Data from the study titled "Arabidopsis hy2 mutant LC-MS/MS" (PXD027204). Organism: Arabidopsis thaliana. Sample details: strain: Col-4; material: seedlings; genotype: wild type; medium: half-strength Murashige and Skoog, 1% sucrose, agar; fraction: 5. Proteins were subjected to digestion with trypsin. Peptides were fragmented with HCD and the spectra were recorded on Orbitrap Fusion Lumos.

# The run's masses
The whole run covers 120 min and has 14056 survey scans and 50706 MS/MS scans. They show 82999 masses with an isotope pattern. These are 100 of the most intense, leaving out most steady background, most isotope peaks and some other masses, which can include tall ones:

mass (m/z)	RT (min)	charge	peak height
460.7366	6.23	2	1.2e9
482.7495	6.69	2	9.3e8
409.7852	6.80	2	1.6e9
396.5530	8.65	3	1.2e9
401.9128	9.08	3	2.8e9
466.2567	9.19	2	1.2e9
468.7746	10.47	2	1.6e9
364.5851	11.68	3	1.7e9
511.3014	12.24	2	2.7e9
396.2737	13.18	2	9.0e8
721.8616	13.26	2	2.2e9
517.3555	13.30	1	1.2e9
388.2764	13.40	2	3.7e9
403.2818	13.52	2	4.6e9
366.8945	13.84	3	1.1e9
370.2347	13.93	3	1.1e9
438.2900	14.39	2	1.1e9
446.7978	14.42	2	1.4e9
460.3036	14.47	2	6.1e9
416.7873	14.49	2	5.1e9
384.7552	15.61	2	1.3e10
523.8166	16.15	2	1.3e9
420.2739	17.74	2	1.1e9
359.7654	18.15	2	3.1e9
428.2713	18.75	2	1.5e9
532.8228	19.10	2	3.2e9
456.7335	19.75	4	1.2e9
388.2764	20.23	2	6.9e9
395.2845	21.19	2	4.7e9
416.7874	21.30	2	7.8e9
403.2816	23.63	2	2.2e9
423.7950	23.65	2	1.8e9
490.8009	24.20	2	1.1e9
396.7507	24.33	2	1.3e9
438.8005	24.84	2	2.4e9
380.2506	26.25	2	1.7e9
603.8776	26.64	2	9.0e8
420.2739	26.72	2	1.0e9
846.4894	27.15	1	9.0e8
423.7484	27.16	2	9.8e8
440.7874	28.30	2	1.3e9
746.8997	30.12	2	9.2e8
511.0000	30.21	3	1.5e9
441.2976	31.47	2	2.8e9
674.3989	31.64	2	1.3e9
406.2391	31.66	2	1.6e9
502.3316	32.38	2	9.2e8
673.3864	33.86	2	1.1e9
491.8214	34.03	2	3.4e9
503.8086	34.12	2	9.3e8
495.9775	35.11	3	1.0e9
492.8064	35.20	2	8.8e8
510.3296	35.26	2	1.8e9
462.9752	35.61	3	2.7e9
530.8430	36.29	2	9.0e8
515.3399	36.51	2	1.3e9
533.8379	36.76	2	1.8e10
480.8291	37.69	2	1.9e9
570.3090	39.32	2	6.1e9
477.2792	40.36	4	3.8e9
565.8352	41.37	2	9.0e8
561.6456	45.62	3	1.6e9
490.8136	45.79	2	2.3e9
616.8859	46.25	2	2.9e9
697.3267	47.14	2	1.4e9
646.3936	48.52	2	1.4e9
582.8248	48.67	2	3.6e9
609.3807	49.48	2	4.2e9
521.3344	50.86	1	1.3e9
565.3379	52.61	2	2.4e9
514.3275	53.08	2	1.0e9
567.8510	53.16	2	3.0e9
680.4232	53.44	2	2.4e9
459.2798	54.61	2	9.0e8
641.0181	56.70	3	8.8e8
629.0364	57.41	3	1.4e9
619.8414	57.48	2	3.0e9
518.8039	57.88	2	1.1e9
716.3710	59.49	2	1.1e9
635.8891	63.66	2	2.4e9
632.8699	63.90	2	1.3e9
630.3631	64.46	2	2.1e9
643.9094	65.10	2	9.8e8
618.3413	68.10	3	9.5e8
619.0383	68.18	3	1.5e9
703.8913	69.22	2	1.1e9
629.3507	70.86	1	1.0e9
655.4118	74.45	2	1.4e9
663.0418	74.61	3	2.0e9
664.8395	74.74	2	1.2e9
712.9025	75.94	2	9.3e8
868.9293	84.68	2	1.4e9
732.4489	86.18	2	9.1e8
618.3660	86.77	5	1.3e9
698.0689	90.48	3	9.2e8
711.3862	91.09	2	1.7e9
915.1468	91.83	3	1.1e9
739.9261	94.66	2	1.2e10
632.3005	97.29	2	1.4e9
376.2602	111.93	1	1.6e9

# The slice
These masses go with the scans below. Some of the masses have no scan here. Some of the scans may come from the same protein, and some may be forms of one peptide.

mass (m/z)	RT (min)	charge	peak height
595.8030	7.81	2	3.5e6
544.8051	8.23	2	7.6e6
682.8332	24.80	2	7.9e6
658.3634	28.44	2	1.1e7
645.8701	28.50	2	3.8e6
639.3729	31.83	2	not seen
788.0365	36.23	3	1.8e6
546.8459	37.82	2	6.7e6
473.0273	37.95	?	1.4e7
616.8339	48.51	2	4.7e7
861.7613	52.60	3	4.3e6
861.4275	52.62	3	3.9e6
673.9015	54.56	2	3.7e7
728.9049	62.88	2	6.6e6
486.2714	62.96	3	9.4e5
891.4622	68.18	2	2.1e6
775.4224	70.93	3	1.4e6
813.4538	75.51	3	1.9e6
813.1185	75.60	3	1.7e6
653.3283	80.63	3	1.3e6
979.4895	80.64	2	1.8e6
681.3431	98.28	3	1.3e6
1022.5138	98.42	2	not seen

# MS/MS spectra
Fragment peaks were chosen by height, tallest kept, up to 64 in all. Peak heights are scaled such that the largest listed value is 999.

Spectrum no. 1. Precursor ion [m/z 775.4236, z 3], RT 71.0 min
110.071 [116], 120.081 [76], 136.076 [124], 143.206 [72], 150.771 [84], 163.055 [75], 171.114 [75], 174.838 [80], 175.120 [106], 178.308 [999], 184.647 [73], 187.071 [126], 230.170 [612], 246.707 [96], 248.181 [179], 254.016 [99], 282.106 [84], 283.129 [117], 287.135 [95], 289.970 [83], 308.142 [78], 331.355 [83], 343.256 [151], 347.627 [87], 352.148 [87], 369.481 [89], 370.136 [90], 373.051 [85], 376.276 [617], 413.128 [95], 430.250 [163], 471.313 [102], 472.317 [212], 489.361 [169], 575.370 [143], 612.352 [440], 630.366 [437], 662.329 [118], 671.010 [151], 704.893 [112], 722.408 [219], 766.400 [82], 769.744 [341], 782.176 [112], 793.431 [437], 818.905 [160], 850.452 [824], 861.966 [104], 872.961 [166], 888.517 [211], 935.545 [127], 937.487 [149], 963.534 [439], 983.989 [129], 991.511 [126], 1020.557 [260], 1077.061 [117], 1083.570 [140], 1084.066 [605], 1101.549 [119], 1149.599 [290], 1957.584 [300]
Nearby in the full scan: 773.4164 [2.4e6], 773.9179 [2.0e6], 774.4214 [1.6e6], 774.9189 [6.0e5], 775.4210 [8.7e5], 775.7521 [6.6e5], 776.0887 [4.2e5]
Interpreted peaks: no ion series assigned
Likeliest peptide: unknown

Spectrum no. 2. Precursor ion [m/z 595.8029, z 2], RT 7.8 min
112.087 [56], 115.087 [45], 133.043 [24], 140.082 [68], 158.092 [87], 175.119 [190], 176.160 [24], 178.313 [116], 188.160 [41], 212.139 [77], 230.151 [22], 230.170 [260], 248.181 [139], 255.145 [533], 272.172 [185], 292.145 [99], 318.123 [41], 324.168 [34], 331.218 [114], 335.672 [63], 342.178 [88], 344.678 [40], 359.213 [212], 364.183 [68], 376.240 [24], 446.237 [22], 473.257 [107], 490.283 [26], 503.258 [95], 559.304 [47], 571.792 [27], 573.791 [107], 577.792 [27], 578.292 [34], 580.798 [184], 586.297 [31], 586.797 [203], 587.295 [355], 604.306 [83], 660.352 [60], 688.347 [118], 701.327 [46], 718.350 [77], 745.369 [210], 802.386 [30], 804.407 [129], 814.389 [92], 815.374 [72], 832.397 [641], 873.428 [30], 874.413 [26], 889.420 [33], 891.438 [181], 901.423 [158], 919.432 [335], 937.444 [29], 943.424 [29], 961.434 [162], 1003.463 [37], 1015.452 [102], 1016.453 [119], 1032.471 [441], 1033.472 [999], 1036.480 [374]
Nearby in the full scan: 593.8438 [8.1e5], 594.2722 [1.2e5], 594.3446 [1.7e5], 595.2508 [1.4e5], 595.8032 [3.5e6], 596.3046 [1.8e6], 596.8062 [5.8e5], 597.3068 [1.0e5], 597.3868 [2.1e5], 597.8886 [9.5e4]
Interpreted peaks: {"imm. R-NH3": 112.087, "y1-NH3": 158.092, "y1": 175.119, "intact tag": 230.170, "y2-NH3": 255.145, "y2": 272.172, "a1": 331.218, "y3-NH3": 342.178, "b1": 359.213, "y4": 446.237, "b2": 473.257, "y5": 503.258, "a3": 559.304, "y6-H2O": 586.297, "parent-H2O^2+": 586.797, "b3": 587.295, "y6": 604.306, "a4": 660.352, "b4": 688.347, "y7-NH3": 701.327, "y7": 718.350, "b5": 745.369, "a6": 804.407, "b6-H2O": 814.389, "b6-NH3": 815.374, "b6": 832.397, "a7": 891.438, "b7-H2O": 901.423, "b7": 919.432}
Likeliest peptide: (tmt)-ENNTGSSPR
Probability: 0.99
From: Presequence protease 2, chloroplastic/mitochondrial (PREP2, Q8VY06)

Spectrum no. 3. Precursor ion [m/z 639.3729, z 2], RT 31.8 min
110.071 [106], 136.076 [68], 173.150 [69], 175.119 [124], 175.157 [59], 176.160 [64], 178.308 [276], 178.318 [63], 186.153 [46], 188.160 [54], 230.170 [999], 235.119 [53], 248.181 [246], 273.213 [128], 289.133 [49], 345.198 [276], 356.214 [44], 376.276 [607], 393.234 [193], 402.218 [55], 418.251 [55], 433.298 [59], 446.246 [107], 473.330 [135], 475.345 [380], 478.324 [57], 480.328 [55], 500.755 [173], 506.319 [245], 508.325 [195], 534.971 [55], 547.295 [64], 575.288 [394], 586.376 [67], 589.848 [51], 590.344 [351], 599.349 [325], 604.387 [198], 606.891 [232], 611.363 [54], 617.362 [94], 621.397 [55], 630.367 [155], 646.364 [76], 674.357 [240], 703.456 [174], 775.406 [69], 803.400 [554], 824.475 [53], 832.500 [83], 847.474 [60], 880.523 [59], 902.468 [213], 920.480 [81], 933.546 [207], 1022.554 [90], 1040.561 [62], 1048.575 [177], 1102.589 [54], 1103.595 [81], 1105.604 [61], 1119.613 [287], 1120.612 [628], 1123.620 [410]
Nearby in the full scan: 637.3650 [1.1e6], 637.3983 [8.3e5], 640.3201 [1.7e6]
Interpreted peaks: {"intact tag": 230.170, "b1": 345.198, "y1": 376.276, "a2": 418.251, "b2": 446.246, "y2": 475.345, "a3": 547.295, "b3": 575.288, "y3-H2O": 586.376, "y3": 604.387, "parent-H2O^2+": 630.367, "a4": 646.364, "b4": 674.357, "y4": 703.456, "a5": 775.406, "b5": 803.400, "y5": 832.500, "b6": 902.468, "y6": 933.546}
Likeliest peptide: (tmt)-DTEVEVK(tmt)
Probability: 0.99
From: Enhancer of mRNA-decapping protein 4 (VCS, Q9LTT8)

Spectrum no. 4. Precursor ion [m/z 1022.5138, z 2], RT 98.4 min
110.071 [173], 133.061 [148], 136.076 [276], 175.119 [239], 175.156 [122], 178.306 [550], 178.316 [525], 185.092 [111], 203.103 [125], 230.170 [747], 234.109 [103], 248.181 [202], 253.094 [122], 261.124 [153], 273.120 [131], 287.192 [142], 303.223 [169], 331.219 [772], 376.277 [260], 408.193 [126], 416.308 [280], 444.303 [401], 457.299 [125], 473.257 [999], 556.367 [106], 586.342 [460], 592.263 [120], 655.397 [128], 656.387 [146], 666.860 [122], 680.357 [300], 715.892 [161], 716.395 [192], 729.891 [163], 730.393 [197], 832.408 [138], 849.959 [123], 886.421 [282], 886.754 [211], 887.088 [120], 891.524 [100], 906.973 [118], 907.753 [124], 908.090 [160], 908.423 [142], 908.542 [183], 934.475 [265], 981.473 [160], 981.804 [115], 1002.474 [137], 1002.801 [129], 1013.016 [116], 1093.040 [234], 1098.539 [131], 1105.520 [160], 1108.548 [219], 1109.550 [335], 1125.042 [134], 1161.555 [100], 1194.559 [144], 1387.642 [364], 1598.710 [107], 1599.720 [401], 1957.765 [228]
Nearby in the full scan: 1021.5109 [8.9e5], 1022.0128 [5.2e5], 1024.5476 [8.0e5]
Interpreted peaks: {"imm. Y": 136.076, "y1": 175.119, "intact tag": 230.170, "a1": 303.223, "b1": 331.219, "y3-NH3": 408.193, "a2": 416.308, "b2": 444.303, "b4": 656.387, "y6": 832.408, "b6": 934.475, "y8": 1108.548, "y8 M+1": 1109.550, "y12": 1598.710, "y12 M+1": 1599.720}
Likeliest peptide: (tmt)-TIPDYDYLPYFYSR via the M+2 peak
Probability: 0.75
Also possible: anything else (prob. 0.25)
From: Monodehydroascorbate reductase 3 (MDAR3, Q9SR59), if the peptide is right

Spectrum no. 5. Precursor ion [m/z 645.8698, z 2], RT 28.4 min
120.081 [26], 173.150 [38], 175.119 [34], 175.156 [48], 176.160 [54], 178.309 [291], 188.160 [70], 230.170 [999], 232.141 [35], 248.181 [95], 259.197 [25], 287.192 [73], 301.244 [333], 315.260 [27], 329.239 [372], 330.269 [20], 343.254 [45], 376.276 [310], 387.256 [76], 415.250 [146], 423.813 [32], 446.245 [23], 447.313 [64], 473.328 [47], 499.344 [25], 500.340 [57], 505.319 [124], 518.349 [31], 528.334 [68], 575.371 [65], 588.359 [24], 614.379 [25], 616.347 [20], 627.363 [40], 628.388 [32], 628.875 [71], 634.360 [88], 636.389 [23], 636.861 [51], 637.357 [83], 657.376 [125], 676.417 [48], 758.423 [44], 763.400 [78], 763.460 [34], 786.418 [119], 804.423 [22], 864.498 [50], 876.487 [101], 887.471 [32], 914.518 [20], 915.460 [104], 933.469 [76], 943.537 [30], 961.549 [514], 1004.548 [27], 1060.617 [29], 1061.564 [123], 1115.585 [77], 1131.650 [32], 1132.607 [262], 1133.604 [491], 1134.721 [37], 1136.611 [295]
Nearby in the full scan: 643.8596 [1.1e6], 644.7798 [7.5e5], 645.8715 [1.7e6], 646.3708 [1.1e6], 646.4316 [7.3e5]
Interpreted peaks: {"intact tag": 230.170, "a1": 259.197, "b1": 287.192, "y1": 376.276, "a2": 387.256, "b2": 415.250, "a3": 500.340, "y2": 505.319, "b3": 528.334, "y3-H2O": 616.347, "y3": 634.360, "parent-H2O^2+": 636.861, "parent-NH3^2+": 637.357, "b4": 657.376, "a5": 758.423, "y4": 763.400, "b5": 786.418, "y5": 876.487, "a6": 887.471, "b6": 915.460, "y6": 1004.548}
Likeliest peptide: (tmt)-GQLEEEK(tmt)
Probability: 0.99
From: Monodehydroascorbate reductase 3 (MDAR3, Q9SR59)

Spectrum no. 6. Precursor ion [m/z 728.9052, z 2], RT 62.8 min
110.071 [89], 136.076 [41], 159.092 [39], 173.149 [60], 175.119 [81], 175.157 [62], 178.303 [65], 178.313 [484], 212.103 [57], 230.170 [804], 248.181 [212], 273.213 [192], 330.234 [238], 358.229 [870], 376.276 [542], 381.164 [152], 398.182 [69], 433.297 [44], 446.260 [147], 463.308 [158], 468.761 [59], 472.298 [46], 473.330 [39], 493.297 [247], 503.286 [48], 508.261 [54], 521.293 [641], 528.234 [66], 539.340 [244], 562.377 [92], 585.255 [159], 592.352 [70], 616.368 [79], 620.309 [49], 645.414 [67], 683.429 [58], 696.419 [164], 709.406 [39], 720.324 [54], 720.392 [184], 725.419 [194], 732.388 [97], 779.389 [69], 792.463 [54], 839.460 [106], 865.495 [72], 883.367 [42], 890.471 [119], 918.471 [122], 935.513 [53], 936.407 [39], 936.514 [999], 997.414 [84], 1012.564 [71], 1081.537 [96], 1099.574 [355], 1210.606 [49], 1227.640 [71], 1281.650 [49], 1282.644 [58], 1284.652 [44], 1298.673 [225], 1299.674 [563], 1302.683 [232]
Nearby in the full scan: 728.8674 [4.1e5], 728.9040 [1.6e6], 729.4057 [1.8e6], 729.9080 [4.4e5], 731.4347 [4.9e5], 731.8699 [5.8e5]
Interpreted peaks: {"imm. Y": 136.076, "imm. W": 159.092, "PN internal": 212.103, "intact tag": 230.170, "a1": 330.234, "b1": 358.229, "y1": 376.276, "PNW internal": 398.182, "y5^2+": 468.761, "a2": 493.297, "b2-H2O": 503.286, "b2": 521.293, "y2": 539.340, "parent-NH3^2+": 720.392, "y3": 725.419, "b4": 732.388, "y4": 839.460, "a5": 890.471, "b5": 918.471, "y5": 936.514, "b6": 1081.537, "y6": 1099.574}
Likeliest peptide: (tmt)-QYPNWYK(tmt)
Probability: 0.99
From: Monodehydroascorbate reductase 3 (MDAR3, Q9SR59)

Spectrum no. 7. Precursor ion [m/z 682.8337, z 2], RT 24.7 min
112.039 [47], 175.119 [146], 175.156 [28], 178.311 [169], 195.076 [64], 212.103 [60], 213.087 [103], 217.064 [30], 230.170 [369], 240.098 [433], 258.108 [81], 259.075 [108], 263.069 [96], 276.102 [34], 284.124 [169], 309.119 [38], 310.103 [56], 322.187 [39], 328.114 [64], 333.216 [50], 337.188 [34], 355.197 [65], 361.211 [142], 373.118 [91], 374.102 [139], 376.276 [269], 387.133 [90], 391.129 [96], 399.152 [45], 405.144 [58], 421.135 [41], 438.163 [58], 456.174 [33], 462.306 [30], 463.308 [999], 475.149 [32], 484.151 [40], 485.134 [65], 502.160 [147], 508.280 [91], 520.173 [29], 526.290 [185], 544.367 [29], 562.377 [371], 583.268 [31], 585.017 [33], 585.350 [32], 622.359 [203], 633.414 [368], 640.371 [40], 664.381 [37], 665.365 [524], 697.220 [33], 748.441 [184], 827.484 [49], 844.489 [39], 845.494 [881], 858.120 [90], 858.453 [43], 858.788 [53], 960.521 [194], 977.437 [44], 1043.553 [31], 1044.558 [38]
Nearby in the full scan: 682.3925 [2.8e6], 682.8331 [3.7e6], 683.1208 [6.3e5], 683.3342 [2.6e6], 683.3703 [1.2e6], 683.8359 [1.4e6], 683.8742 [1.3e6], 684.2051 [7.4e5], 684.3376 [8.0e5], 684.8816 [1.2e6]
Interpreted peaks: {"DP internal": 213.087, "intact tag": 230.170, "b2-H2O": 240.098, "b2": 258.108, "M(ox)D internal": 263.069, "QM(ox) internal": 276.102, "PDA internal": 284.124, "DPD internal": 328.114, "y1": 376.276, "b3-H2O": 387.133, "QM(ox)D internal": 391.129, "DPDA internal": 399.152, "b3": 405.144, "b4-CH4SO": 456.174, "y2": 463.308, "M(ox)DPD internal": 475.149, "b4-H2O": 502.160, "b4": 520.173, "y3-H2O": 544.367, "y3": 562.377, "y4": 633.414, "y5": 748.441, "y6-H2O": 827.484, "y6": 845.494, "y7": 960.521, "y8-CH4SO": 1043.553, "y8-CH4SO M+1": 1044.558}
Likeliest peptide: (ac)-SQM(ox)DPDAVSK(tmt)
Probability: 0.99
From: Nuclear transport factor 2B (NTF2B, Q9C7F5)

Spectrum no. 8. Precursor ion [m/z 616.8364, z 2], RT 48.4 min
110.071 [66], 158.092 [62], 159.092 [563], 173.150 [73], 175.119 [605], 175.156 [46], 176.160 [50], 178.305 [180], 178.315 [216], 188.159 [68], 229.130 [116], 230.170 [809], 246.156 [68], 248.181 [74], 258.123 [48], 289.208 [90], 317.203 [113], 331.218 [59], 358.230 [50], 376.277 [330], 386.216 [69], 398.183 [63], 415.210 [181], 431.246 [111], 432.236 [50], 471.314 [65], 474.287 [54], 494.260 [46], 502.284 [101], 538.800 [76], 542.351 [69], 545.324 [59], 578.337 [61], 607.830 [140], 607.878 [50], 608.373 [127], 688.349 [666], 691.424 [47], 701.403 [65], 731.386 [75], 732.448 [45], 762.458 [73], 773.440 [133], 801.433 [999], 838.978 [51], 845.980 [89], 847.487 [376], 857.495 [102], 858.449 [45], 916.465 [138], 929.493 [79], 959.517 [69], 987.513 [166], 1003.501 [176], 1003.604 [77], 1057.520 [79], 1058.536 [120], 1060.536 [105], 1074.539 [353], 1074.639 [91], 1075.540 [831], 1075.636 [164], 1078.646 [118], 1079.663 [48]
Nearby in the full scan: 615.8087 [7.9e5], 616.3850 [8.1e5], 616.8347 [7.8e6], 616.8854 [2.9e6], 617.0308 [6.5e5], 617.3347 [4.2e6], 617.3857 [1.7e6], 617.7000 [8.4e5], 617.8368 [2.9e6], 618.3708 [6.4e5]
Interpreted peaks: {"y1-NH3": 158.092, "imm. W": 159.092, "y1": 175.119, "y2-NH3": 229.130, "intact tag": 230.170, "y2": 246.156, "WA internal": 258.123, "a1": 289.208, "b1": 317.203, "y3-NH3": 415.210, "b2": 431.246, "y3": 432.236, "a3": 474.287, "b3": 502.284, "y4": 545.324, "parent-H2O^2+": 607.830, "b5": 688.349, "y6": 731.386, "a6": 773.440, "b6": 801.433, "y8": 916.465, "a7": 959.517, "b7": 987.513}
Likeliest peptide: (tmt)-SNADALWAR
Probability: 0.99
From: Enhancer of mRNA-decapping protein 4 (VCS, Q9LTT8)

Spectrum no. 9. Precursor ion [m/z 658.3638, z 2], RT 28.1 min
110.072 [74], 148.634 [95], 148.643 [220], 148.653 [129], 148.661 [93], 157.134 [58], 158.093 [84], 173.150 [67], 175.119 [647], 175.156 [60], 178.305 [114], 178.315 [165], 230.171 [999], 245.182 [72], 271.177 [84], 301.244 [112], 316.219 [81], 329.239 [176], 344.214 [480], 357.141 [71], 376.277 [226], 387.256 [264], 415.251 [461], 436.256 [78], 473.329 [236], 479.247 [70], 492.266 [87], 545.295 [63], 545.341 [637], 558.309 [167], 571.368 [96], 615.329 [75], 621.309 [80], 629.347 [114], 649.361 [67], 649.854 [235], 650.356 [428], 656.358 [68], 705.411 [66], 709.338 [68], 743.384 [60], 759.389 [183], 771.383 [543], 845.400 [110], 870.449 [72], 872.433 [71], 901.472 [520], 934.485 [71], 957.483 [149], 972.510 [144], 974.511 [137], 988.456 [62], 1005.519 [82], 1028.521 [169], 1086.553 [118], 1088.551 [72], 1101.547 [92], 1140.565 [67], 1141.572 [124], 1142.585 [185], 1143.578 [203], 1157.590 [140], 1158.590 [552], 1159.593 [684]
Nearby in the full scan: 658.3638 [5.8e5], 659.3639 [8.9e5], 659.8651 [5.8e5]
Interpreted peaks: {"y1-NH3": 158.093, "y1": 175.119, "intact tag": 230.171, "y2-NH3": 271.177, "a1": 316.219, "b1": 344.214, "PGSD internal": 357.141, "a2": 387.256, "b2": 415.251, "y5": 545.341, "parent-H2O^2+": 649.361, "parent-NH3^2+": 649.854, "b5": 656.358, "b6": 771.383, "b7": 870.449, "y9": 901.472, "b8": 957.483, "y10": 972.510, "b9": 1028.521}
Likeliest peptide: (tmt)-NAPGSDVSAIR
Probability: 0.99
From: Enhancer of mRNA-decapping protein 4 (VCS, Q9LTT8)
Probably mixed in: (tmt)-QQEQEATGVATNNK(tmt) (3+), giving y1 376.277, b3 615.329, y4 705.411, b4 743.384, b5 872.433

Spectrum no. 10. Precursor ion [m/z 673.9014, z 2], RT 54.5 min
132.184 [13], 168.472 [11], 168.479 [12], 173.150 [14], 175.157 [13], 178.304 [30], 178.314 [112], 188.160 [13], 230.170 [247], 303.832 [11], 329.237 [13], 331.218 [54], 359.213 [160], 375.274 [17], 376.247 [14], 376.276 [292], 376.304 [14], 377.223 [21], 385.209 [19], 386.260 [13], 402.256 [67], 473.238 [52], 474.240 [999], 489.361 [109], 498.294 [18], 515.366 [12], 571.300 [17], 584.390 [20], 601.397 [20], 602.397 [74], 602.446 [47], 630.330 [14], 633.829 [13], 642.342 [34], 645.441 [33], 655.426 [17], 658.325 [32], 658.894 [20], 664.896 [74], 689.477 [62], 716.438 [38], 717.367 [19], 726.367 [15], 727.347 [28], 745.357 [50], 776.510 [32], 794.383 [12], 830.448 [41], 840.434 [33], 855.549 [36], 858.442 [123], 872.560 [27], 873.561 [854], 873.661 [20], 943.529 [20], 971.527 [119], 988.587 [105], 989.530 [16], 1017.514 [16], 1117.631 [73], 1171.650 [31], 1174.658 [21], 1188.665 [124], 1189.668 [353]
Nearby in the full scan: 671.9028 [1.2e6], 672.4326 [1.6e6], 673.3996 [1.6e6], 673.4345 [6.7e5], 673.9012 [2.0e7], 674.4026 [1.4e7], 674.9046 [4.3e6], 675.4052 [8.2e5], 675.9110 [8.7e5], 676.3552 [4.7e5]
Interpreted peaks: {"intact tag": 230.170, "a1": 331.218, "b1": 359.213, "y1": 376.276, "PSSL internal": 385.209, "b2": 474.240, "y2": 489.361, "PSSLI internal": 498.294, "y3": 602.446, "a4": 630.330, "b4": 658.325, "parent-H2O^2+": 664.896, "y4": 689.477, "a5": 717.367, "b5-H2O": 727.347, "b5": 745.357, "y5": 776.510, "a6": 830.448, "b6-H2O": 840.434, "y6-H2O": 855.549, "b6": 858.442, "y6": 873.561, "a7": 943.529, "b7": 971.527, "y7": 988.587}
Likeliest peptide: (tmt)-EDPSSLIK(tmt)
Probability: 0.99
From: Acetylglutamate kinase, chloroplastic (NAGK, Q9SCL7)

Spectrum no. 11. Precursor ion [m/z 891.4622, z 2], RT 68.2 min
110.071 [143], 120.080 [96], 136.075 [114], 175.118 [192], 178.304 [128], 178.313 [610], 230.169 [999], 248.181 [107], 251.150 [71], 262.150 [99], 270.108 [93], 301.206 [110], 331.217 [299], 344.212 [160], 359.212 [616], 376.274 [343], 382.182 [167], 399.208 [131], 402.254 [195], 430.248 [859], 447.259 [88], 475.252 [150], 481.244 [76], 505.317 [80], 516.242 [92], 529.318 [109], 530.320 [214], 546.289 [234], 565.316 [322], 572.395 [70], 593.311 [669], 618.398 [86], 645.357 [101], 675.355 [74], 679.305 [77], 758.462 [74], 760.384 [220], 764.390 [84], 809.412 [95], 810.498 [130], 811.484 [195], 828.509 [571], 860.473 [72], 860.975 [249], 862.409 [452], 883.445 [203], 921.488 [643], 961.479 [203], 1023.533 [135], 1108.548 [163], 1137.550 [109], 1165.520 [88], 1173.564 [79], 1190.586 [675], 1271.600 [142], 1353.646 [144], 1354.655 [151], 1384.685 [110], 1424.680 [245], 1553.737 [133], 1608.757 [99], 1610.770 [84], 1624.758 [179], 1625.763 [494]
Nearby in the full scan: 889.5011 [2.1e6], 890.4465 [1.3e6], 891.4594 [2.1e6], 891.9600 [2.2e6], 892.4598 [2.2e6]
Interpreted peaks: {"intact tag": 230.169, "b1": 344.212, "y1": 376.274, "a2": 447.259, "b2": 475.252, "y2": 505.317, "b3": 546.289, "y3": 618.398, "b4": 645.357, "b5": 760.384}
Likeliest peptide: (tmt)-NMAVDMGSEIEK(tmt)
Probability: 0.90
From: SNAP25 homologous protein SNAP33 (SNAP33, Q9S7P9)

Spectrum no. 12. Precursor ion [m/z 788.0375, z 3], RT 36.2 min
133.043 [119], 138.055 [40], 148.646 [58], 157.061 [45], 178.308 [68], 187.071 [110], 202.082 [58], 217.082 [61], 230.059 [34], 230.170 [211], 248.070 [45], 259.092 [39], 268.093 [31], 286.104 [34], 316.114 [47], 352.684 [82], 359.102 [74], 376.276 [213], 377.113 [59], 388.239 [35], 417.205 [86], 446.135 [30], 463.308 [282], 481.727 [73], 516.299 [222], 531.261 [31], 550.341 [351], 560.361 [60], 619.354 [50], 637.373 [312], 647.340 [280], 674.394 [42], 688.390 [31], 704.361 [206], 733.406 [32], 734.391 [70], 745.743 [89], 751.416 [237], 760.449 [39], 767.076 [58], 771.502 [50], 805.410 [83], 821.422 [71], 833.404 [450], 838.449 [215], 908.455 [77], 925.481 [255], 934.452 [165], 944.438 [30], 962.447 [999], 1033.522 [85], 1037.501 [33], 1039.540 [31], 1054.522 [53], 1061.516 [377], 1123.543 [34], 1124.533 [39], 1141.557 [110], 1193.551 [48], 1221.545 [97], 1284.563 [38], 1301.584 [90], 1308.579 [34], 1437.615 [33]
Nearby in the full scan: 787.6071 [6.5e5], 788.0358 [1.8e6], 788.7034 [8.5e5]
Interpreted peaks: {"imm. C(cam)": 133.043, "GE internal": 187.071, "SN internal": 202.082, "SE internal": 217.082, "C(cam)S-H2O internal": 230.059, "intact tag": 230.170, "C(cam)S internal": 248.070, "EE internal": 259.092, "GEE internal": 316.114, "C(cam)SE-H2O internal": 359.102, "y1": 376.276, "C(cam)SE internal": 377.113, "b2": 388.239, "y2": 463.308, "b3": 516.299, "y3": 550.341, "y4": 637.373, "b4": 647.340, "b5": 704.361, "y5-H2O": 733.406, "y5-NH3": 734.391, "y5": 751.416, "a6": 805.410, "y6-NH3": 821.422, "b6": 833.404, "y6": 838.449, "y7-NH3": 908.455, "y7": 925.481, "a7": 934.452, "b7-H2O": 944.438, "b7": 962.447, "a8": 1033.522, "y8-NH3": 1037.501, "y8": 1054.522, "b8": 1061.516, "y9-H2O": 1123.543, "y9-NH3": 1124.533, "y9": 1141.557, "a9": 1193.551, "b9": 1221.545, "y10-NH3": 1284.563, "y10": 1301.584, "b10": 1308.579, "b11": 1437.615}
Likeliest peptide: (tmt)-GTQMGEEVC(cam)SESSNSSSK(tmt)
Probability: 0.99
From: Expressed protein (At2g20410, Q9SK61)

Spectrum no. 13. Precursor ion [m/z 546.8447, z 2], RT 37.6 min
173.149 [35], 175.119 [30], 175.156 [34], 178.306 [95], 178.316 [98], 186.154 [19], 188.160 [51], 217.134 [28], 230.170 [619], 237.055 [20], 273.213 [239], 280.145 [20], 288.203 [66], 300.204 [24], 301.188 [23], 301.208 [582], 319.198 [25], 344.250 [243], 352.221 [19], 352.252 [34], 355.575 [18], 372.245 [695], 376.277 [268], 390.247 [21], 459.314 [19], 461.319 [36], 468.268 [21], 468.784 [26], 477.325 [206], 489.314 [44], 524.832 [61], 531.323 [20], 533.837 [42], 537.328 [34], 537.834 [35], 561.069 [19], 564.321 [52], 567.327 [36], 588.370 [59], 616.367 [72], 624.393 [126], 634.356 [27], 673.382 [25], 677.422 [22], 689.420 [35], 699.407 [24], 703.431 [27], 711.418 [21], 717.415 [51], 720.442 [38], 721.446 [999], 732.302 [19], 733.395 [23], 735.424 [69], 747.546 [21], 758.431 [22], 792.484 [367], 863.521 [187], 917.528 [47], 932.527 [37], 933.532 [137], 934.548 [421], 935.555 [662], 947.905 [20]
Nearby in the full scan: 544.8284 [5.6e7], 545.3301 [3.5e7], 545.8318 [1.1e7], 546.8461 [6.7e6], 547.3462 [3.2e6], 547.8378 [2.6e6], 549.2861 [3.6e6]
Interpreted peaks: no ion series assigned
Likeliest peptide: no peptide assigned

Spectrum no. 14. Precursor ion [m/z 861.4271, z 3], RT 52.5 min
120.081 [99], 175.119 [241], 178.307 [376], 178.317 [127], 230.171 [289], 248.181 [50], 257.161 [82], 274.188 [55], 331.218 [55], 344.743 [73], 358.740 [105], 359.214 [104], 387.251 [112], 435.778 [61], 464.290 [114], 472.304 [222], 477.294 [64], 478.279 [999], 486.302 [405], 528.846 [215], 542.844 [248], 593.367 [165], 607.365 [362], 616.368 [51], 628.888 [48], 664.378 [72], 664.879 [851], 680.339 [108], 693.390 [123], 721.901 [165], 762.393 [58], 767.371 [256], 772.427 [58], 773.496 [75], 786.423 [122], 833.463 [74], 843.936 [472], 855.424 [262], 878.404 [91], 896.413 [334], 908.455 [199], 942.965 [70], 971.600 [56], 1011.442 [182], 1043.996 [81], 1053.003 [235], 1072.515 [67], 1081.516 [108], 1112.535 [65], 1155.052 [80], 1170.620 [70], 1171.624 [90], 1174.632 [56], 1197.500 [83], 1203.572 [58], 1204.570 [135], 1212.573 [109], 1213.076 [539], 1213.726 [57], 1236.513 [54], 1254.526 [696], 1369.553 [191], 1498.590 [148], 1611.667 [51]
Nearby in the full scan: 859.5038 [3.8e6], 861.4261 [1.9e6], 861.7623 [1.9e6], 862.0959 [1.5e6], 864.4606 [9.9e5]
Interpreted peaks: {"imm. F": 120.081, "y1": 175.119, "intact tag": 230.171, "y2-NH3": 257.161, "y2": 274.188, "a1": 331.218, "b2^2+": 358.740, "b1": 359.214, "b3^2+": 387.251, "b4^2+": 435.778, "b5-H2O^2+": 477.294, "y4": 478.279, "b5^2+": 486.302, "b6^2+": 542.844, "b7^2+": 607.365, "b8^2+": 664.879, "y6": 680.339, "b9^2+": 693.390, "b10^2+": 721.901, "y7": 767.371, "b3": 773.496, "b11^2+": 786.423, "b12^2+": 843.936, "parent-H2O^3+": 855.424, "y8-H2O": 878.404, "y8": 896.413, "b13^2+": 908.455, "b14-H2O^2+": 942.965, "b5": 971.600, "y9": 1011.442, "b16-H2O^2+": 1043.996, "b16^2+": 1053.003, "b17-H2O^2+": 1072.515, "b17^2+": 1081.516, "y19^2+": 1112.535, "b18^2+": 1155.052, "y11": 1197.500, "b7": 1213.726, "y12-H2O": 1236.513, "y12": 1254.526, "y13": 1369.553, "y14": 1498.590}
Likeliest peptide: (tmt)-EK(tmt)GPTLEDGGEDESSDGFVR
Probability: 0.99
From: Protein FATTY ACID EXPORT 3, chloroplastic (FAX3, Q9ZVH7)

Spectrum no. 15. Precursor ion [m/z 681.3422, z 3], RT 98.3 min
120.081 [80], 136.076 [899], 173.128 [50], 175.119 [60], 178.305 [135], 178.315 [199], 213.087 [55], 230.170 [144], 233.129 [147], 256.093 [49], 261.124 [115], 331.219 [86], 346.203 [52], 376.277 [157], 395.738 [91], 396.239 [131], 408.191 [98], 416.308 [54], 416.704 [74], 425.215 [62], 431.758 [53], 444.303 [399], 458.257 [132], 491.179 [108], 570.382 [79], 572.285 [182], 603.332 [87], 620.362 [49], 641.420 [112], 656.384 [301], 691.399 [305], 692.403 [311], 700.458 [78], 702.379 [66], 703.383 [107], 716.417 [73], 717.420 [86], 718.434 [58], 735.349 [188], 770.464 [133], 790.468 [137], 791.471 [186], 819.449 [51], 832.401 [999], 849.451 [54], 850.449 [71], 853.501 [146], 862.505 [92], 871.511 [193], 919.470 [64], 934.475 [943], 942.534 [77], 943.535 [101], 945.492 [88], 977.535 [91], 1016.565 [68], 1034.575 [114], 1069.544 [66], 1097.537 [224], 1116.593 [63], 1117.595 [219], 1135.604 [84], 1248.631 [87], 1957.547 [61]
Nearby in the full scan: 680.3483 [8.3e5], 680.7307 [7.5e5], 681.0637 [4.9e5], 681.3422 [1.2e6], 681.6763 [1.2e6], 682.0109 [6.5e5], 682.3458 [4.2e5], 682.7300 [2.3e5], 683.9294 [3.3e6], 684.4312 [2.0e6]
Interpreted peaks: {"imm. F": 120.081, "imm. Y": 136.076, "y1": 175.119, "PD internal": 213.087, "intact tag": 230.170, "PY-CO internal": 233.129, "PY internal": 261.124, "b1": 331.219, "y3-NH3": 408.191, "a2": 416.308, "y6^2+": 416.704, "y3": 425.215, "b2": 444.303, "PDYD internal": 491.179, "y4": 572.285, "b4": 656.384, "y5": 735.349, "b5": 819.449, "y6": 832.401, "b6": 934.475, "y7": 945.492, "a7": 1069.544, "b7": 1097.537}
Likeliest peptide: (tmt)-TIPDYDYLPYFYSR
Probability: 0.99
From: Monodehydroascorbate reductase 3 (MDAR3, Q9SR59)

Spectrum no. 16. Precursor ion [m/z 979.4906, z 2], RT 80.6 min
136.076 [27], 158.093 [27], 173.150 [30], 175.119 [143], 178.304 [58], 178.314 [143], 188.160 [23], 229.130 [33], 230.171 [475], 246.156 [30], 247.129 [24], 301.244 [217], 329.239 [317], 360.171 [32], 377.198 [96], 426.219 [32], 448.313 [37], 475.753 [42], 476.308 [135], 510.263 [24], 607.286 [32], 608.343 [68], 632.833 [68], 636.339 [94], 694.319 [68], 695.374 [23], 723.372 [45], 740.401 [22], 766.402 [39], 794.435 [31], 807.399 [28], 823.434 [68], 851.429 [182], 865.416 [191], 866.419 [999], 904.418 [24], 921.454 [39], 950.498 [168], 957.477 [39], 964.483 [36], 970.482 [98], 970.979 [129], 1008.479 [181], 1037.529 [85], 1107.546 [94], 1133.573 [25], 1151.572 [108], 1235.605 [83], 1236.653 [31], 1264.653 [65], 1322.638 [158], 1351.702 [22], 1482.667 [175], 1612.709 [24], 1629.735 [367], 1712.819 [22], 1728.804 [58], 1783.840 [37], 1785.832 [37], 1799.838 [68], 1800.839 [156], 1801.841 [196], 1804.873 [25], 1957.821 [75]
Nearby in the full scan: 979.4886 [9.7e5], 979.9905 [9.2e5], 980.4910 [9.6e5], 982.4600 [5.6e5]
Interpreted peaks: {"y1-NH3": 158.093, "y1": 175.119, "y2-NH3": 229.130, "intact tag": 230.171, "y2": 246.156, "a1": 301.244, "b1": 329.239, "y3-NH3": 360.171, "y3": 377.198, "a2": 448.313, "b2": 476.308, "y5": 607.286, "a3": 608.343, "b3": 636.339, "y6": 694.319, "a4": 695.374, "b4": 723.372, "y7": 807.399, "a5": 823.434, "b5": 851.429, "y8-NH3": 904.418, "y8": 921.454, "b6": 950.498, "parent-H2O^2+": 970.482, "parent-NH3^2+": 970.979, "y9": 1008.479, "b7": 1037.529, "y10": 1107.546, "b8": 1151.572, "y11": 1235.605, "b9": 1264.653, "y12": 1322.638, "y13": 1482.667, "y14-NH3": 1612.709, "y14": 1629.735, "b13": 1712.819}
Likeliest peptide: (tmt)-VFC(cam)SQVSNLSTEMAR
Probability: 0.99
From: Enhancer of mRNA-decapping protein 4 (VCS, Q9LTT8)

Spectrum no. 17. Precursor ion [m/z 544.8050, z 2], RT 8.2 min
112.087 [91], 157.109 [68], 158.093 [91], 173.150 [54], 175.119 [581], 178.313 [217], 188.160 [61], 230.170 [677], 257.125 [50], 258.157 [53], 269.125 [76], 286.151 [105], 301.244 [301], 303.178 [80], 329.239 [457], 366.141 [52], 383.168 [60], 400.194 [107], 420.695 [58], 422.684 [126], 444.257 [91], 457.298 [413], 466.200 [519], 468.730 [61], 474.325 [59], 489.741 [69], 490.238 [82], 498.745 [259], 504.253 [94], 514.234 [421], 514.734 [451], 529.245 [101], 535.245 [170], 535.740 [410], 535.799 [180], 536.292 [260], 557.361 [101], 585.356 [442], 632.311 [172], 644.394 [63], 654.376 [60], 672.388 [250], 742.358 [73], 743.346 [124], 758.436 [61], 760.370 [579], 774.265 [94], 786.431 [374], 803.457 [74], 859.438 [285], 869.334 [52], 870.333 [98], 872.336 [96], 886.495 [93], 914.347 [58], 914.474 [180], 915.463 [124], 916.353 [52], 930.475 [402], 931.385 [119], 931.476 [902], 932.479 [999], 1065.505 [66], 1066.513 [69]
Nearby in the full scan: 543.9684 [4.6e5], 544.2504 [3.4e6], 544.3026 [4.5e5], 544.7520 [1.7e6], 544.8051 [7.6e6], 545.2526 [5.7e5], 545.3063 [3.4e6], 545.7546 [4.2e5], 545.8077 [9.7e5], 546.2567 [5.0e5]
Interpreted peaks: {"imm. R-NH3": 112.087, "y1-H2O": 157.109, "y1-NH3": 158.093, "y1": 175.119, "intact tag": 230.170, "y2-NH3": 286.151, "a1": 301.244, "y2": 303.178, "b1": 329.239, "y3-NH3": 400.194, "b2": 457.298, "y4": 504.253, "parent-H2O^2+": 535.799, "parent-NH3^2+": 536.292, "a3": 557.361, "b3": 585.356, "y5": 632.311, "a4": 644.394, "b4-H2O": 654.376, "b4": 672.388, "y6-H2O": 742.358, "y6-NH3": 743.346, "a5": 758.436, "y6": 760.370, "b5": 786.431}
Likeliest peptide: (tmt)-VQQSNQR
Probability: 0.99
From: SNAP25 homologous protein SNAP33 (SNAP33, Q9S7P9)

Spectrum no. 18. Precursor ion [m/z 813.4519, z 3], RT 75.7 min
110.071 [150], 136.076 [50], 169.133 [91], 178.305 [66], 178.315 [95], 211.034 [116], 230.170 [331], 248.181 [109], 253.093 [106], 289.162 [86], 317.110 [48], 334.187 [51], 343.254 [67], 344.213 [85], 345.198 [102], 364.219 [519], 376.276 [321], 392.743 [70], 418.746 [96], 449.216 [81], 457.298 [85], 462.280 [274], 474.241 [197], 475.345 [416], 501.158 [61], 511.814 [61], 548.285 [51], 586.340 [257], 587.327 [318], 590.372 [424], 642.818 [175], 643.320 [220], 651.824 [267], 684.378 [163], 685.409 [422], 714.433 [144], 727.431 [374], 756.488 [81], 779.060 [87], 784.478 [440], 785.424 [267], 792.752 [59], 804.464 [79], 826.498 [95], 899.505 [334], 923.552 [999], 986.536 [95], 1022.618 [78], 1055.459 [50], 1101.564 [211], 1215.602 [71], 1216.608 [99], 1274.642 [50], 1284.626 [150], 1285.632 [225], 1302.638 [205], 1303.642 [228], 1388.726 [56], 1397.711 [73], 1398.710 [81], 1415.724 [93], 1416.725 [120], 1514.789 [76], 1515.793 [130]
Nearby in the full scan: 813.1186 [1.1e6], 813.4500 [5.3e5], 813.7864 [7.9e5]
Interpreted peaks: {"imm. H": 110.071, "intact tag": 230.170, "HD internal": 253.093, "SDN internal": 317.110, "PVH internal": 334.187, "b1": 344.213, "y4^2+": 364.219, "y1": 376.276, "PVHD internal": 449.216, "b2": 457.298, "y6^2+": 462.280, "y2": 475.345, "y7^2+": 511.814, "PVHDV internal": 548.285, "b3": 586.340, "y3": 590.372, "b4": 685.409, "y4": 727.431, "a5": 756.488, "b5": 784.478, "y5": 826.498, "b6": 899.505, "y6": 923.552, "b7": 986.536, "y7": 1022.618, "b8": 1101.564, "b9": 1215.602, "b9 M+1": 1216.608, "a10": 1274.642, "b10-H2O": 1284.626, "b10-H2O M+1": 1285.632, "b10": 1302.638, "b10 M+1": 1303.642, "b11-H2O": 1397.711, "b11-H2O M+1": 1398.710, "b11": 1415.724, "b11 M+1": 1416.725, "b12": 1514.789, "b12 M+1": 1515.793}
Likeliest peptide: (tmt)-NLEVVDSDNSLVPVHDVK(tmt) via the M+1 peak
Probability: 0.99
From: At5g18460 (At5g18460, Q8LFH3)

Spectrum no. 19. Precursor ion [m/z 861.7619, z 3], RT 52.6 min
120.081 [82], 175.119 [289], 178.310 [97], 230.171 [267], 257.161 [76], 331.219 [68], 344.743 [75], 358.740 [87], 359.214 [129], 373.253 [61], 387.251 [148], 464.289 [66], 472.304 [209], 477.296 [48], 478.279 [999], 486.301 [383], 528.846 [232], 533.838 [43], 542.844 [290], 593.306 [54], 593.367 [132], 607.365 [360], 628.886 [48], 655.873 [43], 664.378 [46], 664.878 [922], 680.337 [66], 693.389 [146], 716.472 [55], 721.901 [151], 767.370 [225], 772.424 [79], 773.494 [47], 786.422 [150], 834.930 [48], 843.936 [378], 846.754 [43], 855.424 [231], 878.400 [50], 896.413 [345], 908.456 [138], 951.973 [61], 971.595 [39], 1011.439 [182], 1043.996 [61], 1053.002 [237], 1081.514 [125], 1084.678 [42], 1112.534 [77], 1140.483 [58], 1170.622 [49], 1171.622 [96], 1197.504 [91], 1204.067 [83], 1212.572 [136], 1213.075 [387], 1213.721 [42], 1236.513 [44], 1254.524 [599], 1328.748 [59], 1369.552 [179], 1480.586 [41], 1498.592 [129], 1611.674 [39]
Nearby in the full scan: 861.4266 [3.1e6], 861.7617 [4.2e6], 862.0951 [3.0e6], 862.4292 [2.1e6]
Interpreted peaks: {"imm. F": 120.081, "y1": 175.119, "intact tag": 230.171, "y2-NH3": 257.161, "a1": 331.219, "b2^2+": 358.740, "b1": 359.214, "b3^2+": 387.251, "b5-H2O^2+": 477.296, "y4": 478.279, "b5^2+": 486.301, "b6-H2O^2+": 533.838, "b6^2+": 542.844, "y5": 593.306, "b7^2+": 607.365, "b8-H2O^2+": 655.873, "b8^2+": 664.878, "y6": 680.337, "b9^2+": 693.389, "b2": 716.472, "b10^2+": 721.901, "y7": 767.370, "b3": 773.494, "b11^2+": 786.422, "b12-H2O^2+": 834.930, "b12^2+": 843.936, "parent-H2O^3+": 855.424, "y8-H2O": 878.400, "y8": 896.413, "b13^2+": 908.456, "b14^2+": 951.973, "b5": 971.595, "y9": 1011.439, "b16-H2O^2+": 1043.996, "b16^2+": 1053.002, "b17^2+": 1081.514, "b6": 1084.678, "y19^2+": 1112.534, "y10": 1140.483, "y11": 1197.504, "b7": 1213.721, "y12-H2O": 1236.513, "y12": 1254.524, "b8": 1328.748, "y13": 1369.552, "y14-H2O": 1480.586, "y14": 1498.592, "y15": 1611.674}
Likeliest peptide: (tmt)-EK(tmt)GPTLEDGGEDESSDGFVR via the M+1 peak
Probability: 0.99
From: Protein FATTY ACID EXPORT 3, chloroplastic (FAX3, Q9ZVH7)

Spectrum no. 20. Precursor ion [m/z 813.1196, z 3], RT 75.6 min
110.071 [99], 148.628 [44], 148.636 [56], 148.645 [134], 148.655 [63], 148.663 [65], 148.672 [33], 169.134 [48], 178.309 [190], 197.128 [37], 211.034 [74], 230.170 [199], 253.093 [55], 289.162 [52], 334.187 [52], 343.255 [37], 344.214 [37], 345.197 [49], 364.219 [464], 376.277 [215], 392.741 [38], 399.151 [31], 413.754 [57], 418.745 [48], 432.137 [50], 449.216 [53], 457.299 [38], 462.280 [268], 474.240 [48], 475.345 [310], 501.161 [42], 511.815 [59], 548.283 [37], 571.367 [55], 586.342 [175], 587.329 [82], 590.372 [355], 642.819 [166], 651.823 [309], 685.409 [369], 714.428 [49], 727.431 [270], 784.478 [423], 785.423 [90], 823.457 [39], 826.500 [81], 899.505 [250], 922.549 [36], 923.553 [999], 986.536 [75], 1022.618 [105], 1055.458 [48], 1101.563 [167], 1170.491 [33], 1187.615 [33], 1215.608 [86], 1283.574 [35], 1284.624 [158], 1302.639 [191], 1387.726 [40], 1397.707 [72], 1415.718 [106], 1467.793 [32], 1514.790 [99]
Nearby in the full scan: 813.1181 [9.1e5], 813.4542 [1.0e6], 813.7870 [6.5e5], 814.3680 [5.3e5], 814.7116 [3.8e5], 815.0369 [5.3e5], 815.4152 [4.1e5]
Interpreted peaks: {"imm. H": 110.071, "VP-CO internal": 169.134, "VP internal": 197.128, "intact tag": 230.170, "HD internal": 253.093, "PVH internal": 334.187, "b1": 344.214, "y4^2+": 364.219, "y1": 376.277, "y5^2+": 413.754, "DSDN internal": 432.137, "PVHD internal": 449.216, "b2": 457.299, "y6^2+": 462.280, "y2": 475.345, "y7^2+": 511.815, "PVHDV internal": 548.283, "b3": 586.342, "y3": 590.372, "b4": 685.409, "y4": 727.431, "b5": 784.478, "y5": 826.500, "b6": 899.505, "y6": 923.553, "b7": 986.536, "y7": 1022.618, "b8": 1101.563, "a9": 1187.615, "b9": 1215.608, "b10-H2O": 1284.624, "b10": 1302.639, "a11": 1387.726, "b11-H2O": 1397.707, "b11": 1415.718, "b12": 1514.790}
Likeliest peptide: (tmt)-NLEVVDSDNSLVPVHDVK(tmt)
Probability: 0.99
From: At5g18460 (At5g18460, Q8LFH3)

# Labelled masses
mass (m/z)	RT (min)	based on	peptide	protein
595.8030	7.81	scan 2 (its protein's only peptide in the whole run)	(tmt)-ENNTGSSPR	PREP2 (rests on one peptide)
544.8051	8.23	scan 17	(tmt)-VQQSNQR	SNAP33
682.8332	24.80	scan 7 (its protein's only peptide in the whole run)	(ac)-SQM(ox)DPDAVSK(tmt)	NTF2B (rests on one peptide)
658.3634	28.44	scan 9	(tmt)-NAPGSDVSAIR	VCS
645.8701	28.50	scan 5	(tmt)-GQLEEEK(tmt)	MDAR3
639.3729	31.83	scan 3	(tmt)-DTEVEVK(tmt)	VCS
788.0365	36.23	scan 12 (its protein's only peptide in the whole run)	(tmt)-GTQMGEEVC(cam)SESSNSSSK(tmt)	Expressed protein (Q9SK61) (rests on one peptide)
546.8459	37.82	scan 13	unknown	-
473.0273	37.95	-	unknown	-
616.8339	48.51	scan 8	(tmt)-SNADALWAR	VCS
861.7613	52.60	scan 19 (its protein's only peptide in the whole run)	(tmt)-EK(tmt)GPTLEDGGEDESSDGFVR via the M+1 peak	FAX3 (rests on one peptide)
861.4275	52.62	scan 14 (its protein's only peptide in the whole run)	(tmt)-EK(tmt)GPTLEDGGEDESSDGFVR	FAX3 (rests on one peptide)
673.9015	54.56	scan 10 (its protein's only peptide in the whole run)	(tmt)-EDPSSLIK(tmt)	NAGK (rests on one peptide)
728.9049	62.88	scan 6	(tmt)-QYPNWYK(tmt)	MDAR3
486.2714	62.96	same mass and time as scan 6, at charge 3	(tmt)-QYPNWYK(tmt)	MDAR3
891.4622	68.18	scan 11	(tmt)-NMAVDMGSEIEK(tmt)	SNAP33
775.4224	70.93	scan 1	unknown	-
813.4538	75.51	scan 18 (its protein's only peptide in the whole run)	(tmt)-NLEVVDSDNSLVPVHDVK(tmt) via the M+1 peak	At5g18460 (Q8LFH3) (rests on one peptide)
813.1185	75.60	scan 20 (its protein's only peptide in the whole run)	(tmt)-NLEVVDSDNSLVPVHDVK(tmt)	At5g18460 (Q8LFH3) (rests on one peptide)
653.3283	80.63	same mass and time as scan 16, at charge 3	(tmt)-VFC(cam)SQVSNLSTEMAR	VCS
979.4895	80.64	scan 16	(tmt)-VFC(cam)SQVSNLSTEMAR	VCS
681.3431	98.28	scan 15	(tmt)-TIPDYDYLPYFYSR	MDAR3
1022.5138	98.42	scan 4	(tmt)-TIPDYDYLPYFYSR via the M+2 peak (uncertain)	MDAR3, if the peptide is right

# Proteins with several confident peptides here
- Scans 3, 8, 9 and 16: 4 peptides of Enhancer of mRNA-decapping protein 4 (VCS, Q9LTT8). These scans cover residues 785-791, 821-835, 972-980 and 1320-1330 of its 1344 residues.
- Scans 5, 6 and 15: 3 peptides of Monodehydroascorbate reductase 3 (MDAR3, Q9SR59). These scans cover residues 78-84, 272-278 and 339-352 of its 441 residues. Scan 4 may belong here too.
- Scans 11 and 17: 2 peptides of SNAP25 homologous protein SNAP33 (SNAP33, Q9S7P9). These scans cover residues 257-268 and 287-293 of its 300 residues.